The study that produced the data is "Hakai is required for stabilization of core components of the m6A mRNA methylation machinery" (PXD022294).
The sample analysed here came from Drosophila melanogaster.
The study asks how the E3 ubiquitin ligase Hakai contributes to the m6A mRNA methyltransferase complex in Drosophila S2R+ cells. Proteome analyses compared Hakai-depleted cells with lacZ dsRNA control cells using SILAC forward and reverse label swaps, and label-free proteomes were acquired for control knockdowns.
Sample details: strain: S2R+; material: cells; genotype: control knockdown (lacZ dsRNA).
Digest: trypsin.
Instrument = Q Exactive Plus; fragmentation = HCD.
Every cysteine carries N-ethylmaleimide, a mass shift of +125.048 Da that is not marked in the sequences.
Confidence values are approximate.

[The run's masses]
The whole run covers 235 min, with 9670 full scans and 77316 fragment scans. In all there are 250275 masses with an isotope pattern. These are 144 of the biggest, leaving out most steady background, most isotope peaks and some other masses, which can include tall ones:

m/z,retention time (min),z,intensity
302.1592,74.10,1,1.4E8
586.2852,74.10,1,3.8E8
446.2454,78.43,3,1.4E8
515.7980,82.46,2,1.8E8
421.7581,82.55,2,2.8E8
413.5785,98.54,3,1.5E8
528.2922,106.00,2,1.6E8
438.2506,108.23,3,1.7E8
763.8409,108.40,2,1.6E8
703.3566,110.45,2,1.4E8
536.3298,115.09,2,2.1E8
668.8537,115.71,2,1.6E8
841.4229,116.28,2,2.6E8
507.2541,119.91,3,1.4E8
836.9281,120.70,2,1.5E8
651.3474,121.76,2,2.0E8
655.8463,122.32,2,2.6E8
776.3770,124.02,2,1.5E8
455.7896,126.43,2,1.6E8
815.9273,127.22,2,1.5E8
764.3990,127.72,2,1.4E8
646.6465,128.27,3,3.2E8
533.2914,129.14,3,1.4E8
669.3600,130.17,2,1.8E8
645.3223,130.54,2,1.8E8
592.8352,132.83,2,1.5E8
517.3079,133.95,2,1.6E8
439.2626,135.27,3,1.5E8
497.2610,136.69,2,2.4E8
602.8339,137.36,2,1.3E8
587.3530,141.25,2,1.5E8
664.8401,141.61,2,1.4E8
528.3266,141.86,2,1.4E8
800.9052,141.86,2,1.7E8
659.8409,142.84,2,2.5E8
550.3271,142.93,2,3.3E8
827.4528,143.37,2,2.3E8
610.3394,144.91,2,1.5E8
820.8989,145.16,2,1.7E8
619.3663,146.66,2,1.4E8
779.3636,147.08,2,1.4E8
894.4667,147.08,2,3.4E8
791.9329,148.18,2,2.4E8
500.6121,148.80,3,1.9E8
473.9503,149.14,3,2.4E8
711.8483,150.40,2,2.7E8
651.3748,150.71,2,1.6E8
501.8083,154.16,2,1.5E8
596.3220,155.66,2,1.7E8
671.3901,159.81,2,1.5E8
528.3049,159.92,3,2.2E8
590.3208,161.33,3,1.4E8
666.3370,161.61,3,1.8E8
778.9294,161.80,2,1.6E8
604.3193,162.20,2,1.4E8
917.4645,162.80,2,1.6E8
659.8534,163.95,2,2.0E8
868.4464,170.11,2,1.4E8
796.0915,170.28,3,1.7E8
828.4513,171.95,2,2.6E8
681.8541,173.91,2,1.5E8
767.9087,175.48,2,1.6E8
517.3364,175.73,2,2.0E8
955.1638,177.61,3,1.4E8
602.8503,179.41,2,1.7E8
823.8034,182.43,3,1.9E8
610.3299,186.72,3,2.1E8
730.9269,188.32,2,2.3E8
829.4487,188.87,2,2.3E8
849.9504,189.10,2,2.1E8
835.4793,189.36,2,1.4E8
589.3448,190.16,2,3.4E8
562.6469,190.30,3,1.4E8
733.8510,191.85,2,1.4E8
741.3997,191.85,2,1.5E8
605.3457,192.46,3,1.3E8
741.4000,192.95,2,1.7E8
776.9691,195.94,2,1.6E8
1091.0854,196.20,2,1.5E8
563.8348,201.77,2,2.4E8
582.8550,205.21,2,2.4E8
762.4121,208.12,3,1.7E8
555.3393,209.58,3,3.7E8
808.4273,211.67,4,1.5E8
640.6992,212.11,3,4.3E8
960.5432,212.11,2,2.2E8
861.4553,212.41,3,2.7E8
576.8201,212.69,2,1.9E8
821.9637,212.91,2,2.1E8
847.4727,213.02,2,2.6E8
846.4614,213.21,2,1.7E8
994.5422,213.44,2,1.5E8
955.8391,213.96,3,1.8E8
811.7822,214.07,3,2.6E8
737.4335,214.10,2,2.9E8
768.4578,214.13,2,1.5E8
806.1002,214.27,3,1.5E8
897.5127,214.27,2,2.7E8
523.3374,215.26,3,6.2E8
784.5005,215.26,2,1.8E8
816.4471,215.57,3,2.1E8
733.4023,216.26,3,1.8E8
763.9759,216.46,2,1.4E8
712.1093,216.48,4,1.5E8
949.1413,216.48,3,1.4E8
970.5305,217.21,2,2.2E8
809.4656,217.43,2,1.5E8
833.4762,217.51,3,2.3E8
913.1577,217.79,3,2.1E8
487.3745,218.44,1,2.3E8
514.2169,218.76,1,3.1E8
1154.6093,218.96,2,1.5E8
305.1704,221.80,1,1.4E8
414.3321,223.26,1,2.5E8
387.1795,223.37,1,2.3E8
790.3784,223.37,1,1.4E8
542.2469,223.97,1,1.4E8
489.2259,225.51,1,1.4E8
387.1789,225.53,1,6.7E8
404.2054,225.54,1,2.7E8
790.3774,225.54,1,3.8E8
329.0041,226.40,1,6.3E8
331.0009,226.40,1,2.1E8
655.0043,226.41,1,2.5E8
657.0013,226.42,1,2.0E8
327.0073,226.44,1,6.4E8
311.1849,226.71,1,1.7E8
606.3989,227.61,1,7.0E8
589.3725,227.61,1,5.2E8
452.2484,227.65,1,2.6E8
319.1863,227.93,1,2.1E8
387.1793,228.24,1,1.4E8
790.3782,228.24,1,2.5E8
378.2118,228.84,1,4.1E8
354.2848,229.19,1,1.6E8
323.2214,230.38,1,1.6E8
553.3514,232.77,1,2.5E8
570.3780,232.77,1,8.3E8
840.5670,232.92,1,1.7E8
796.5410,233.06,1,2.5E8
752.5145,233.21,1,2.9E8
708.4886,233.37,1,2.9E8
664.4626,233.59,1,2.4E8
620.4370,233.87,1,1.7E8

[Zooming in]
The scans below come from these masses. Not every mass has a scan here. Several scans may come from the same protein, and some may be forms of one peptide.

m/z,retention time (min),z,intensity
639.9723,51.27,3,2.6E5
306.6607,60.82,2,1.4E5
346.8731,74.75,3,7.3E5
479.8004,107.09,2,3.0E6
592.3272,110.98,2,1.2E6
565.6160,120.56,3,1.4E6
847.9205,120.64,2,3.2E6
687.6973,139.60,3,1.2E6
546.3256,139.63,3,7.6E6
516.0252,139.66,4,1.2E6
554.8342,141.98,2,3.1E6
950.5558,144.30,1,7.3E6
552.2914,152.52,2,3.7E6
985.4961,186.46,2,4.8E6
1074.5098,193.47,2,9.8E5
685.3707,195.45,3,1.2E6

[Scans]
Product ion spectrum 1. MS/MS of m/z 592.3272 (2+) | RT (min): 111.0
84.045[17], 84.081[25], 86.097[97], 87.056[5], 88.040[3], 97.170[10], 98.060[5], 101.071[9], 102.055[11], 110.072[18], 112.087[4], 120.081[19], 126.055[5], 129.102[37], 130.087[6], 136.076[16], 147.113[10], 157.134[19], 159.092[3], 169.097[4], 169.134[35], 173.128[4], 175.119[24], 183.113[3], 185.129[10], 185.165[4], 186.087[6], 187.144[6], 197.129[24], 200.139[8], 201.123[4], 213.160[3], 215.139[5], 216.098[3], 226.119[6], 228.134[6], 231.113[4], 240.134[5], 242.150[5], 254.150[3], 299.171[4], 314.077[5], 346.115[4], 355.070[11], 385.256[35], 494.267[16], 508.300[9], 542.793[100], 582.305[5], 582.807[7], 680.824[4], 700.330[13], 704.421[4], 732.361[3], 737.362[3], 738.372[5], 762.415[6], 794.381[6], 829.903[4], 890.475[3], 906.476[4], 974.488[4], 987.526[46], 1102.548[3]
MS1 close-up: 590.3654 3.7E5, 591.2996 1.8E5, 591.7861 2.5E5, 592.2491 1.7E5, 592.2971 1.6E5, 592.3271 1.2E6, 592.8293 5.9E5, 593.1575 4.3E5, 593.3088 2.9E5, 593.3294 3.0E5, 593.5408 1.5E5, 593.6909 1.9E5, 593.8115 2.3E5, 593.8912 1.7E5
Interpreted peaks: 84.045: imm(Q-NH3); 86.097: imm(L/I); 88.040: imm(D); 101.071: imm(Q); 112.087: imm(R-NH3); 136.076: imm(Y); 169.134: a2; 175.119: y1; 197.129: b2; 226.119: int. PQ; 385.256: y3; 494.267: y8++; 542.793: y9++; 700.330: int. PPQYVD; 762.415: y6; 890.475: y7; 987.526: y8
Best candidate: VPPQYVDPLR (99%)
From: Integrator complex subunit 5 (omd, Q9VFS6)
Further peaks fit a co-eluting peptide: IANLEEQLENEGKER/3 at m/z 591.30, with 185.129: b2; 299.171: b3; 732.361: y6; 974.488: y8; 1102.548: y9

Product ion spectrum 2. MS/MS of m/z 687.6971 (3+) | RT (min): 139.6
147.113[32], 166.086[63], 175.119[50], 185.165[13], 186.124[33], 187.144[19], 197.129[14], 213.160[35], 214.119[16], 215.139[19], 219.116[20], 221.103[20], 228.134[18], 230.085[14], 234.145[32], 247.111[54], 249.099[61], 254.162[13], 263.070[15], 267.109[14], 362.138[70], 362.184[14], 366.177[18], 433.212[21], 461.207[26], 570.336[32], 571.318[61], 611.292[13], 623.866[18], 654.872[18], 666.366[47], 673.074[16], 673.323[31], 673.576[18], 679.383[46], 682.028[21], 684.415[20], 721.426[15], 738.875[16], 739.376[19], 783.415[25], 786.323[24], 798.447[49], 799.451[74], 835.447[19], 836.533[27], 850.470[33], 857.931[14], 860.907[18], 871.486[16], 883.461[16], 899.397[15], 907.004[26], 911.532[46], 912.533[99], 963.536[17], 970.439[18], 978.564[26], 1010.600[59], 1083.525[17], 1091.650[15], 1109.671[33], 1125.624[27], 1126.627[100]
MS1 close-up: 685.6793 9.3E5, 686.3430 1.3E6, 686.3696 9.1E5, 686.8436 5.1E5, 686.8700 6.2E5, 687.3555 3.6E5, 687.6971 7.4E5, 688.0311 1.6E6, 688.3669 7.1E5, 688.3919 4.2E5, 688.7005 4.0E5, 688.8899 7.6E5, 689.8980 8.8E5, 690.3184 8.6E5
Interpreted peaks: 147.113: y1; 234.145: y2; 666.366: p-CH4SO+++; 682.028: p-NH3+++; 721.426: y6; 786.323: b7; 850.470: y7; 857.931: b15++; 871.486: y15++; 907.004: y16++; 970.439: b9; 978.564: y8; 1083.525: b10; 1091.650: y9
Best candidate: TM(ox)AHNSQIALKEFLNISK (99%)
From: FI19405p1 (GATAd, Q9VKZ0)

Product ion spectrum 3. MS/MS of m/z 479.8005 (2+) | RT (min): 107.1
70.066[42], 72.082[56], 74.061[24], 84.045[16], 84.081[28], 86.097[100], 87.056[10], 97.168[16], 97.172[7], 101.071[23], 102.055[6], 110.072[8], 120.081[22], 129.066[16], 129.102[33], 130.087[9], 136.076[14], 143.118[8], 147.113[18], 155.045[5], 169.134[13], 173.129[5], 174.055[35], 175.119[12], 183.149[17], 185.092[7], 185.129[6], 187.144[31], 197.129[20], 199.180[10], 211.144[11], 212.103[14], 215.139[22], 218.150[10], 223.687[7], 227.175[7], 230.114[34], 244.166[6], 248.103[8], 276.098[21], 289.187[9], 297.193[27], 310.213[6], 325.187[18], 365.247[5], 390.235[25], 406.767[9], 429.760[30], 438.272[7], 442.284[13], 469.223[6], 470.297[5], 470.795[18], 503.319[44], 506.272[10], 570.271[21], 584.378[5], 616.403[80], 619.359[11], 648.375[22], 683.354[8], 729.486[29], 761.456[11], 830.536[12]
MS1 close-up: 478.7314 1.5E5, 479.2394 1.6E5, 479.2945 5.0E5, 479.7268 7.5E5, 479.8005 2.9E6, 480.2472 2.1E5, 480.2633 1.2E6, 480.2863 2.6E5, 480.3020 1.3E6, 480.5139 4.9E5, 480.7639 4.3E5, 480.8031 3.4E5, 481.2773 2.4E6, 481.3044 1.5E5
Interpreted peaks: 74.061: imm(T); 84.081: imm(K-NH3); 86.097: imm(L/I); 101.071: a2; 129.066: b2; 129.102: y1-H2O; 130.087: y1-NH3; 147.113: y1; 187.144: int. TL-CO; 197.129: int. TL-H2O; 199.180: int. LL-CO; 212.103: b3-H2O; 215.139: int. TL; 218.150: y2; 227.175: int. LL; 230.114: b3; 289.187: y3; 325.187: b4-H2O; 365.247: y7++; 390.235: y4; 406.767: y8-H2O++; 438.272: b5-H2O; 442.284: y9-H2O++; 470.795: p-H2O++; 503.319: y5; 616.403: y6; 729.486: y7; 830.536: y8
Best candidate: GATLLLTAAK (99%)
From: Integrator complex subunit 5 (omd, Q9VFS6)

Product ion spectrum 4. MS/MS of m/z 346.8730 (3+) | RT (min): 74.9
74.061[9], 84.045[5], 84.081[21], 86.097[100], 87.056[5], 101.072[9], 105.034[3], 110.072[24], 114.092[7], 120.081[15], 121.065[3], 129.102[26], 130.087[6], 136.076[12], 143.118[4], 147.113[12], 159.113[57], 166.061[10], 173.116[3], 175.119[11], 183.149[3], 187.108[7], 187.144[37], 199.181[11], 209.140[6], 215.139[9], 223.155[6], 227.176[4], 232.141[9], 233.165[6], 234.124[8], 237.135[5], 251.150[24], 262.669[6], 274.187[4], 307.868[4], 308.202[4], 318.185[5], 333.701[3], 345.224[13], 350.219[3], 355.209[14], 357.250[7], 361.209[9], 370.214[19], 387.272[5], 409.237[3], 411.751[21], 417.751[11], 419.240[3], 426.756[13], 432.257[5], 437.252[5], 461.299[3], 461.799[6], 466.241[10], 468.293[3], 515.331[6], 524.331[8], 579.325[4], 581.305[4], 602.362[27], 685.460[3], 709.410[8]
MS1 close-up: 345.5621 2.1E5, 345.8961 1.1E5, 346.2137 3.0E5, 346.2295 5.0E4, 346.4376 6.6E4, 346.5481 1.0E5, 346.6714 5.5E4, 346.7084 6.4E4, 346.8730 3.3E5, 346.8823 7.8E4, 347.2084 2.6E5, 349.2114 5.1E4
Interpreted peaks: 86.097: imm(L/I); 110.072: imm(H); 159.113: a2; 173.116: y3++; 175.119: y1; 187.108: b2; 199.181: int. II-CO; 223.155: int. LH-CO; 227.176: int. II; 232.141: y2; 251.150: int. LH; 345.224: y3; 350.219: int. VLH; 361.209: y7-H2O++; 370.214: y7++; 417.751: y8-H2O++; 419.240: b4-H2O; 426.756: y8++; 437.252: b4; 515.331: y5; 581.305: b6; 602.362: y6
Best candidate: SVLHSGIIGR (99%)
From: Integrator complex subunit 5 (omd, Q9VFS6)

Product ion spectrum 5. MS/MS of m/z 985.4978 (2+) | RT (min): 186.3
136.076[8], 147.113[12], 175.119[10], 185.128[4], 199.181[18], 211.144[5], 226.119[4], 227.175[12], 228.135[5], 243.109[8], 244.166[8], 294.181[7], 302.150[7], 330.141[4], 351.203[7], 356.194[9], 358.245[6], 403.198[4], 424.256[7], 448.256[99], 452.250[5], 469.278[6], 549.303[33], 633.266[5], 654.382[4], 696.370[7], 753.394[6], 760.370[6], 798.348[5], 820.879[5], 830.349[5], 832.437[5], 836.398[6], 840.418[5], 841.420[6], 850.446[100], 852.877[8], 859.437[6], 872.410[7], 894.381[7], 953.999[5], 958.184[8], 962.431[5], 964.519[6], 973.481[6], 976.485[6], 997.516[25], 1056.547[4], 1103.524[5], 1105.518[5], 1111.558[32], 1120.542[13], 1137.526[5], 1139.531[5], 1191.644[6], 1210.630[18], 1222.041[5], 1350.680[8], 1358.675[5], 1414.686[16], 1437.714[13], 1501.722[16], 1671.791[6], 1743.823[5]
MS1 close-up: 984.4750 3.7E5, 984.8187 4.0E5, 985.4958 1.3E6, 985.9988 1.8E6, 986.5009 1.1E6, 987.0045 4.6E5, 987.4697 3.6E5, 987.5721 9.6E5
Interpreted peaks: 147.113: y1; 199.181: a2; 227.175: b2; 228.135: int. LGG; 243.109: int. GGQ; 294.181: y2; 302.150: int. FPG; 330.141: int. GGQS; 351.203: y3; 356.194: int. LGGQ; 403.198: int. PGFT; 448.256: y4; 452.250: b5-NH3; 469.278: b5; 549.303: y5; 696.370: y6; 753.394: y7; 760.370: b8; 832.437: y8-H2O; 840.418: y17-CH4SO++; 841.420: b9-H2O; 850.446: y8; 859.437: b9; 872.410: y17++; 973.481: b10; 976.485: p-H2O++; 997.516: y9; 1056.547: b11-CH4SO; 1103.524: b11-NH3; 1111.558: y10; 1120.542: b11; 1210.630: y11; 1350.680: y13-CH4SO; 1414.686: y13; 1437.714: y14-CH4SO; 1501.722: y14; 1743.823: y17
Best candidate: LLGGQSGM(ox)VNFPGFTPGFK (99%)
From: Integrator complex subunit 5 (omd, Q9VFS6)

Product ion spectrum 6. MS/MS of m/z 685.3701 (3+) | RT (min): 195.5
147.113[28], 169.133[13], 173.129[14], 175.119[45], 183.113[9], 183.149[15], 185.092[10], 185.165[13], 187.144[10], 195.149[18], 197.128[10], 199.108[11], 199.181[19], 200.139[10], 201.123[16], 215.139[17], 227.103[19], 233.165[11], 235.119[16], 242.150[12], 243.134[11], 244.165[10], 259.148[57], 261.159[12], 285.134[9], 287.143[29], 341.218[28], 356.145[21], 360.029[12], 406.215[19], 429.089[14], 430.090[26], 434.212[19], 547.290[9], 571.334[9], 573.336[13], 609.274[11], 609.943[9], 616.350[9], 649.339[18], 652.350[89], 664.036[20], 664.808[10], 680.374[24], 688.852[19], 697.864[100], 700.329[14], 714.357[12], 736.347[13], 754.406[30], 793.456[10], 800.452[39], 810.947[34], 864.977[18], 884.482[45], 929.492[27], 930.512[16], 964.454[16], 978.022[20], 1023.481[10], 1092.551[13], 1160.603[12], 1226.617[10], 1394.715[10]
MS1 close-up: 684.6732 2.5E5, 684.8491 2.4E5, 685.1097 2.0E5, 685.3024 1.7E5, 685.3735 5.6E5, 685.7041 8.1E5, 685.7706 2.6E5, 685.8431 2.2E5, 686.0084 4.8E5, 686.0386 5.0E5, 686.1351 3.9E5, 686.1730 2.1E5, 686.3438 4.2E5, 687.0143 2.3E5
Interpreted peaks: 147.113: y1; 169.133: a2; 197.128: b2; 652.350: y18+++; 736.347: y7; 800.452: y15++; 864.977: y16++; 929.492: y17++; 964.454: y9; 978.022: y18++; 1092.551: y10
Best candidate: VPEEPIALLKDLSEAQSSK (90%)
From: FI19405p1 (GATAd, Q9VKZ0)

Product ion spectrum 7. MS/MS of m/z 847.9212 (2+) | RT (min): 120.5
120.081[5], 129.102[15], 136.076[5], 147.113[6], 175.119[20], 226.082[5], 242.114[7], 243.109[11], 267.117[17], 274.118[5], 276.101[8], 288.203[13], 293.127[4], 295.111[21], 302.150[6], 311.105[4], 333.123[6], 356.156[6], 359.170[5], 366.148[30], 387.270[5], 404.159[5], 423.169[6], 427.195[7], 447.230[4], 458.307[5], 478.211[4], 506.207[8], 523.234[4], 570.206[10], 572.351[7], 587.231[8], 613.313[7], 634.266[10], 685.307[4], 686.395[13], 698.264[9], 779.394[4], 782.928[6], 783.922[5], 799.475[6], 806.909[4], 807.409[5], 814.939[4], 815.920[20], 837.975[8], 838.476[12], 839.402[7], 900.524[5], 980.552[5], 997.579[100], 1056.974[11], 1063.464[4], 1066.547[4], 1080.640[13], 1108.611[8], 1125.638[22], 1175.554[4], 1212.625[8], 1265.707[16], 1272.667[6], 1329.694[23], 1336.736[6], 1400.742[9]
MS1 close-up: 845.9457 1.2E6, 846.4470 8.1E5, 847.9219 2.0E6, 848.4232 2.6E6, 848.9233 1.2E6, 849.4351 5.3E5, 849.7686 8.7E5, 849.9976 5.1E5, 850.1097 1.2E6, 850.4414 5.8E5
Interpreted peaks: 120.081: imm(F); 175.119: y1; 267.117: a2; 276.101: int. M(ox)Q; 288.203: y2; 295.111: b2; 302.150: b3-CH4SO; 333.123: int. GM(ox)Q; 359.170: b4-CH4SO; 366.148: b3; 387.270: y3; 404.159: int. AGM(ox)Q; 423.169: b4; 458.307: y4; 506.207: b5-CH4SO; 570.206: b5; 572.351: y5; 634.266: b6-CH4SO; 686.395: y6; 698.264: b6; 799.475: y7; 815.920: p-CH4SO++; 839.402: p-NH3++; 900.524: y8; 980.552: y9-NH3; 997.579: y9; 1108.611: y10-NH3; 1125.638: y10; 1272.667: y11; 1329.694: y12; 1336.736: y13-CH4SO; 1400.742: y13
Best candidate: M(ox)FAGM(ox)QPTLNNAVLR (99%)
From: Integrator complex subunit 5 (omd, Q9VFS6)

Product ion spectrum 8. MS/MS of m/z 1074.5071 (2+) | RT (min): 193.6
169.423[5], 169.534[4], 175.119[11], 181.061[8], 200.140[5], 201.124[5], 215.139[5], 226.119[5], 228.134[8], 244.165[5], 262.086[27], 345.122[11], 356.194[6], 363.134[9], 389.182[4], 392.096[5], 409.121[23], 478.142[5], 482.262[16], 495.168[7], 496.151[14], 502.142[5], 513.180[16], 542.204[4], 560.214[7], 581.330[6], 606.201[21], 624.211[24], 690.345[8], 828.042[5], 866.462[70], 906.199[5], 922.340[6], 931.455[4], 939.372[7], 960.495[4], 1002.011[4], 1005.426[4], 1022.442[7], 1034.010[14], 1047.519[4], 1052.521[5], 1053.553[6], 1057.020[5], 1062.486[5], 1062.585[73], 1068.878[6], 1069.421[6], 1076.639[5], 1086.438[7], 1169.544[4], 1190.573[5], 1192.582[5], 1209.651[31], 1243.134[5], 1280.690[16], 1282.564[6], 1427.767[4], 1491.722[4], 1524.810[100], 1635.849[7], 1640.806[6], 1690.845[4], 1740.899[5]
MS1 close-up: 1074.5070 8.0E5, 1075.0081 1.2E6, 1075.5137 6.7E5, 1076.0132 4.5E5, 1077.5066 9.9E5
Interpreted peaks: 201.124: int. TV; 226.119: int. QP; 262.086: b2; 345.122: b3-CH4SO; 363.134: int. M(ox)SQ; 392.096: b3-NH3; 409.121: b3; 478.142: b4-H2O; 482.262: y4; 496.151: b4; 560.214: b5-CH4SO; 581.330: y5; 606.201: b5-H2O; 624.211: b5; 866.462: y8; 922.340: b8-NH3; 939.372: b8; 1022.442: b9-CH4SO; 1062.585: y10; 1069.421: b9-NH3; 1086.438: b9; 1209.651: y11; 1280.690: y12; 1282.564: b11; 1427.767: y13; 1524.810: y14; 1635.849: y15-NH3
Best candidate: NM(ox)M(ox)SQPFAFPVPSTVSFTK (99%)
From: FI19405p1 (GATAd, Q9VKZ0)

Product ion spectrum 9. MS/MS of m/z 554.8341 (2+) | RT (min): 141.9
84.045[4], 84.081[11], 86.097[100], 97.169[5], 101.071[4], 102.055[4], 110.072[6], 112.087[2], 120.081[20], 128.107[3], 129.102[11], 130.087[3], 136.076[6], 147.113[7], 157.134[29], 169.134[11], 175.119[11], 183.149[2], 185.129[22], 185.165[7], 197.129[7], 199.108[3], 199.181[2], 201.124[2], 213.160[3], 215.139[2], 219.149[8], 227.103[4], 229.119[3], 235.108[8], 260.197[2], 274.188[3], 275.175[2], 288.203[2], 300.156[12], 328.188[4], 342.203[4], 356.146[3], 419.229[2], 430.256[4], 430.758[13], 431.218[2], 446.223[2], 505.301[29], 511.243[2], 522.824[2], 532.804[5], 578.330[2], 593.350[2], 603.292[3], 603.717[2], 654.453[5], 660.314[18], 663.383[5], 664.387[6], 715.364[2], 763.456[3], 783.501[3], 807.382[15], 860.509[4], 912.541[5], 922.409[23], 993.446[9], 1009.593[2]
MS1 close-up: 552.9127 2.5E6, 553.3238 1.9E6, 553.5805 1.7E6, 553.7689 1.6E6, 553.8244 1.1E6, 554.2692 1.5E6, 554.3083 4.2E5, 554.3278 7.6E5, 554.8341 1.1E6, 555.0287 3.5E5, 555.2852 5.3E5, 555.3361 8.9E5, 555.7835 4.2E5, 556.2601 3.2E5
Against scan 6, this peptide measures about 945.43 Da lighter. The peaks in common include scan 6's b2 and y1. Shifted by that mass, divided by the ion's charge: that scan's y18++ to 505.301 (y9++ here).
Interpreted peaks: 84.045: imm(E-H2O); 84.081: imm(K-NH3); 86.097: imm(L/I); 102.055: imm(E); 129.102: y1-H2O; 130.087: y1-NH3; 147.113: y1; 169.134: a2; 197.129: b2; 260.197: y2; 356.146: int. PEE; 505.301: y9++; 654.453: y6; 783.501: y7; 912.541: y8; 1009.593: y9
Best candidate: VPEEPIALLK (99%)
From: FI19405p1 (GATAd, Q9VKZ0)

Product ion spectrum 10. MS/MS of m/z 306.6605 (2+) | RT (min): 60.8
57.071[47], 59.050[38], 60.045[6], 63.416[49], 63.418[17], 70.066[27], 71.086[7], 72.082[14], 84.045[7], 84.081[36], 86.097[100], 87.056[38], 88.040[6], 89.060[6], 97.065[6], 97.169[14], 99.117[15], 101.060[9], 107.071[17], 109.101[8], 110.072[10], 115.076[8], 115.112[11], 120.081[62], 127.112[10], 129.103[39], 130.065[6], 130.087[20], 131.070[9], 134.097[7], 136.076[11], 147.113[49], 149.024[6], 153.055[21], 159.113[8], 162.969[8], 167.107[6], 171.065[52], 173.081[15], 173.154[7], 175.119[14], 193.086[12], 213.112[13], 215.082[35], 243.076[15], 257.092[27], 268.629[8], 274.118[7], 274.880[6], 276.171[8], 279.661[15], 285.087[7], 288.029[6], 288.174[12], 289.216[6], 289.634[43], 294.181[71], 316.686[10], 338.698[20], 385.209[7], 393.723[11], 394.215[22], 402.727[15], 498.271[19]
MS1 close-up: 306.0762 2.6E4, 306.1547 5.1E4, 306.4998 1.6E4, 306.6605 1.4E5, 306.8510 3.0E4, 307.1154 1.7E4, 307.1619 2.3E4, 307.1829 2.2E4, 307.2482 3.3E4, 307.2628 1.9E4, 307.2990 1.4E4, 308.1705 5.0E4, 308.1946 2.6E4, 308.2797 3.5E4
Interpreted peaks: none made
Best candidate: unknown

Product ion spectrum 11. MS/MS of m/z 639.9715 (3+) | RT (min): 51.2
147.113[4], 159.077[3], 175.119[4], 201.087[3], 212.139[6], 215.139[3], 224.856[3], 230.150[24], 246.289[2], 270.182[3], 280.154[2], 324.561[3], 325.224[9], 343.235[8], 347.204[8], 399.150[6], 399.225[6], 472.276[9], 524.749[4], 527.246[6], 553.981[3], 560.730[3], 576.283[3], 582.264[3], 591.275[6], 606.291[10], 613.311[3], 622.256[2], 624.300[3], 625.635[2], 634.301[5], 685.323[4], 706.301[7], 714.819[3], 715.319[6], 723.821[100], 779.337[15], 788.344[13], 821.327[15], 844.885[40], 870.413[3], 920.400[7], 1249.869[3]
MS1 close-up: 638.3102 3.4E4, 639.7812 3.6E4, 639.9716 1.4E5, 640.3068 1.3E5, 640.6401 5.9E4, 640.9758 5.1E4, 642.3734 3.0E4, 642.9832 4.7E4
Interpreted peaks: 175.119: y1; 212.139: b2-H2O; 230.150: b2; 325.224: b3-H2O; 343.235: b3; 347.204: y3; 399.150: int. PGED; 472.276: b4; 524.749: y9++; 527.246: int. PGEDK; 582.264: y10++; 591.275: y5; 606.291: y16+++; 634.301: p-NH3+++; 706.301: y6; 714.819: y13-H2O++; 715.319: y13-H2O++ M+1; 723.821: y13++; 779.337: y14-H2O++; 788.344: y14++; 821.327: y7; 844.885: y15++; 920.400: y8
Best candidate: TKLEPGEDKVDDEDATR (99%)
From: Integrator complex subunit 5 (omd, Q9VFS6)

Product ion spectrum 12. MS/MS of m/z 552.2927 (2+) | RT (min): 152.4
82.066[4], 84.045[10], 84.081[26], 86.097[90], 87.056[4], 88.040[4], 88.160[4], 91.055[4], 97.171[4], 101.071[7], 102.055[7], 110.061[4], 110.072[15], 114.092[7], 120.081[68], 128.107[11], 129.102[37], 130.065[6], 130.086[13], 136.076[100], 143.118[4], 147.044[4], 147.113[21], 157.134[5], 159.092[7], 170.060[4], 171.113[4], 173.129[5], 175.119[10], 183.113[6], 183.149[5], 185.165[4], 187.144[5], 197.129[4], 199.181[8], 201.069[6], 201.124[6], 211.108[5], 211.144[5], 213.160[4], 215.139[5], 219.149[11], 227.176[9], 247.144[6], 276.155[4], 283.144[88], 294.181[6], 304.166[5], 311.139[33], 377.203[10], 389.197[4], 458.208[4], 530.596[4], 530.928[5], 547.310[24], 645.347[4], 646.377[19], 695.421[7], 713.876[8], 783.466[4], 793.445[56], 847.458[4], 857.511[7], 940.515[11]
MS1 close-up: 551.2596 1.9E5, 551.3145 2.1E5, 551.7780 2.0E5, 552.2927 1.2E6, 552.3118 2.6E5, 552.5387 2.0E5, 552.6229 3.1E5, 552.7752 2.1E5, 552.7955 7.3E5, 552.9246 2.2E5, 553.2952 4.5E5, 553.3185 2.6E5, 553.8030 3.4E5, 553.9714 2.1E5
Interpreted peaks: 84.045: imm(E-H2O); 84.081: imm(K-NH3); 86.097: imm(L/I); 102.055: imm(E); 120.081: imm(F); 129.102: y1-H2O; 130.086: y1-NH3; 136.076: imm(Y); 143.118: int. GL-CO; 147.113: y1; 171.113: int. GL; 187.144: int. LT-CO; 197.129: int. LT-H2O; 215.139: int. LT; 219.149: int. FV-CO; 247.144: int. FV; 276.155: y2; 283.144: a2; 304.166: int. FVG; 311.139: b2; 377.203: y3; 458.208: b3; 547.310: y5; 646.377: y6; 793.445: y7; 940.515: y8
Best candidate: YFFVGLTEK (99%)
From: Integrator complex subunit 5 (omd, Q9VFS6)

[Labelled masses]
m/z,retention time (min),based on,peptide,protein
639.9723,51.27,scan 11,TKLEPGEDKVDDEDATR,omd
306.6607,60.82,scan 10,unknown,-
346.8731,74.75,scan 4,SVLHSGIIGR,omd
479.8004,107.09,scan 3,GATLLLTAAK,omd
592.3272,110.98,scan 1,VPPQYVDPLR,omd
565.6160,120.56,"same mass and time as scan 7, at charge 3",M(ox)FAGM(ox)QPTLNNAVLR,omd
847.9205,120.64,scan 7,M(ox)FAGM(ox)QPTLNNAVLR,omd
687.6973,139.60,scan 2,TM(ox)AHNSQIALKEFLNISK,GATAd
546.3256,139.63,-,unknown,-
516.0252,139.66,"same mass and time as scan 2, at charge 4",TM(ox)AHNSQIALKEFLNISK,GATAd
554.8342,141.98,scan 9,VPEEPIALLK,GATAd
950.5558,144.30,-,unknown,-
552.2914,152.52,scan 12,YFFVGLTEK,omd
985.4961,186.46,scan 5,LLGGQSGM(ox)VNFPGFTPGFK,omd
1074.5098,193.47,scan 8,NM(ox)M(ox)SQPFAFPVPSTVSFTK,GATAd
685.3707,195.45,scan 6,VPEEPIALLKDLSEAQSSK,GATAd

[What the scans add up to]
- Scans 1, 3, 4, 5, 7, 11 and 12: 7 peptides of Integrator complex subunit 5 (omd, Q9VFS6). These scans cover residues 315-329, 334-343, 442-460, 576-592, 630-638, 719-728 and 943-952 of its 994 residues.
- Scans 2, 6, 8 and 9: 4 peptides of FI19405p1 (GATAd, Q9VKZ0). These scans cover residues 273-290 and 596-633 of its 842 residues.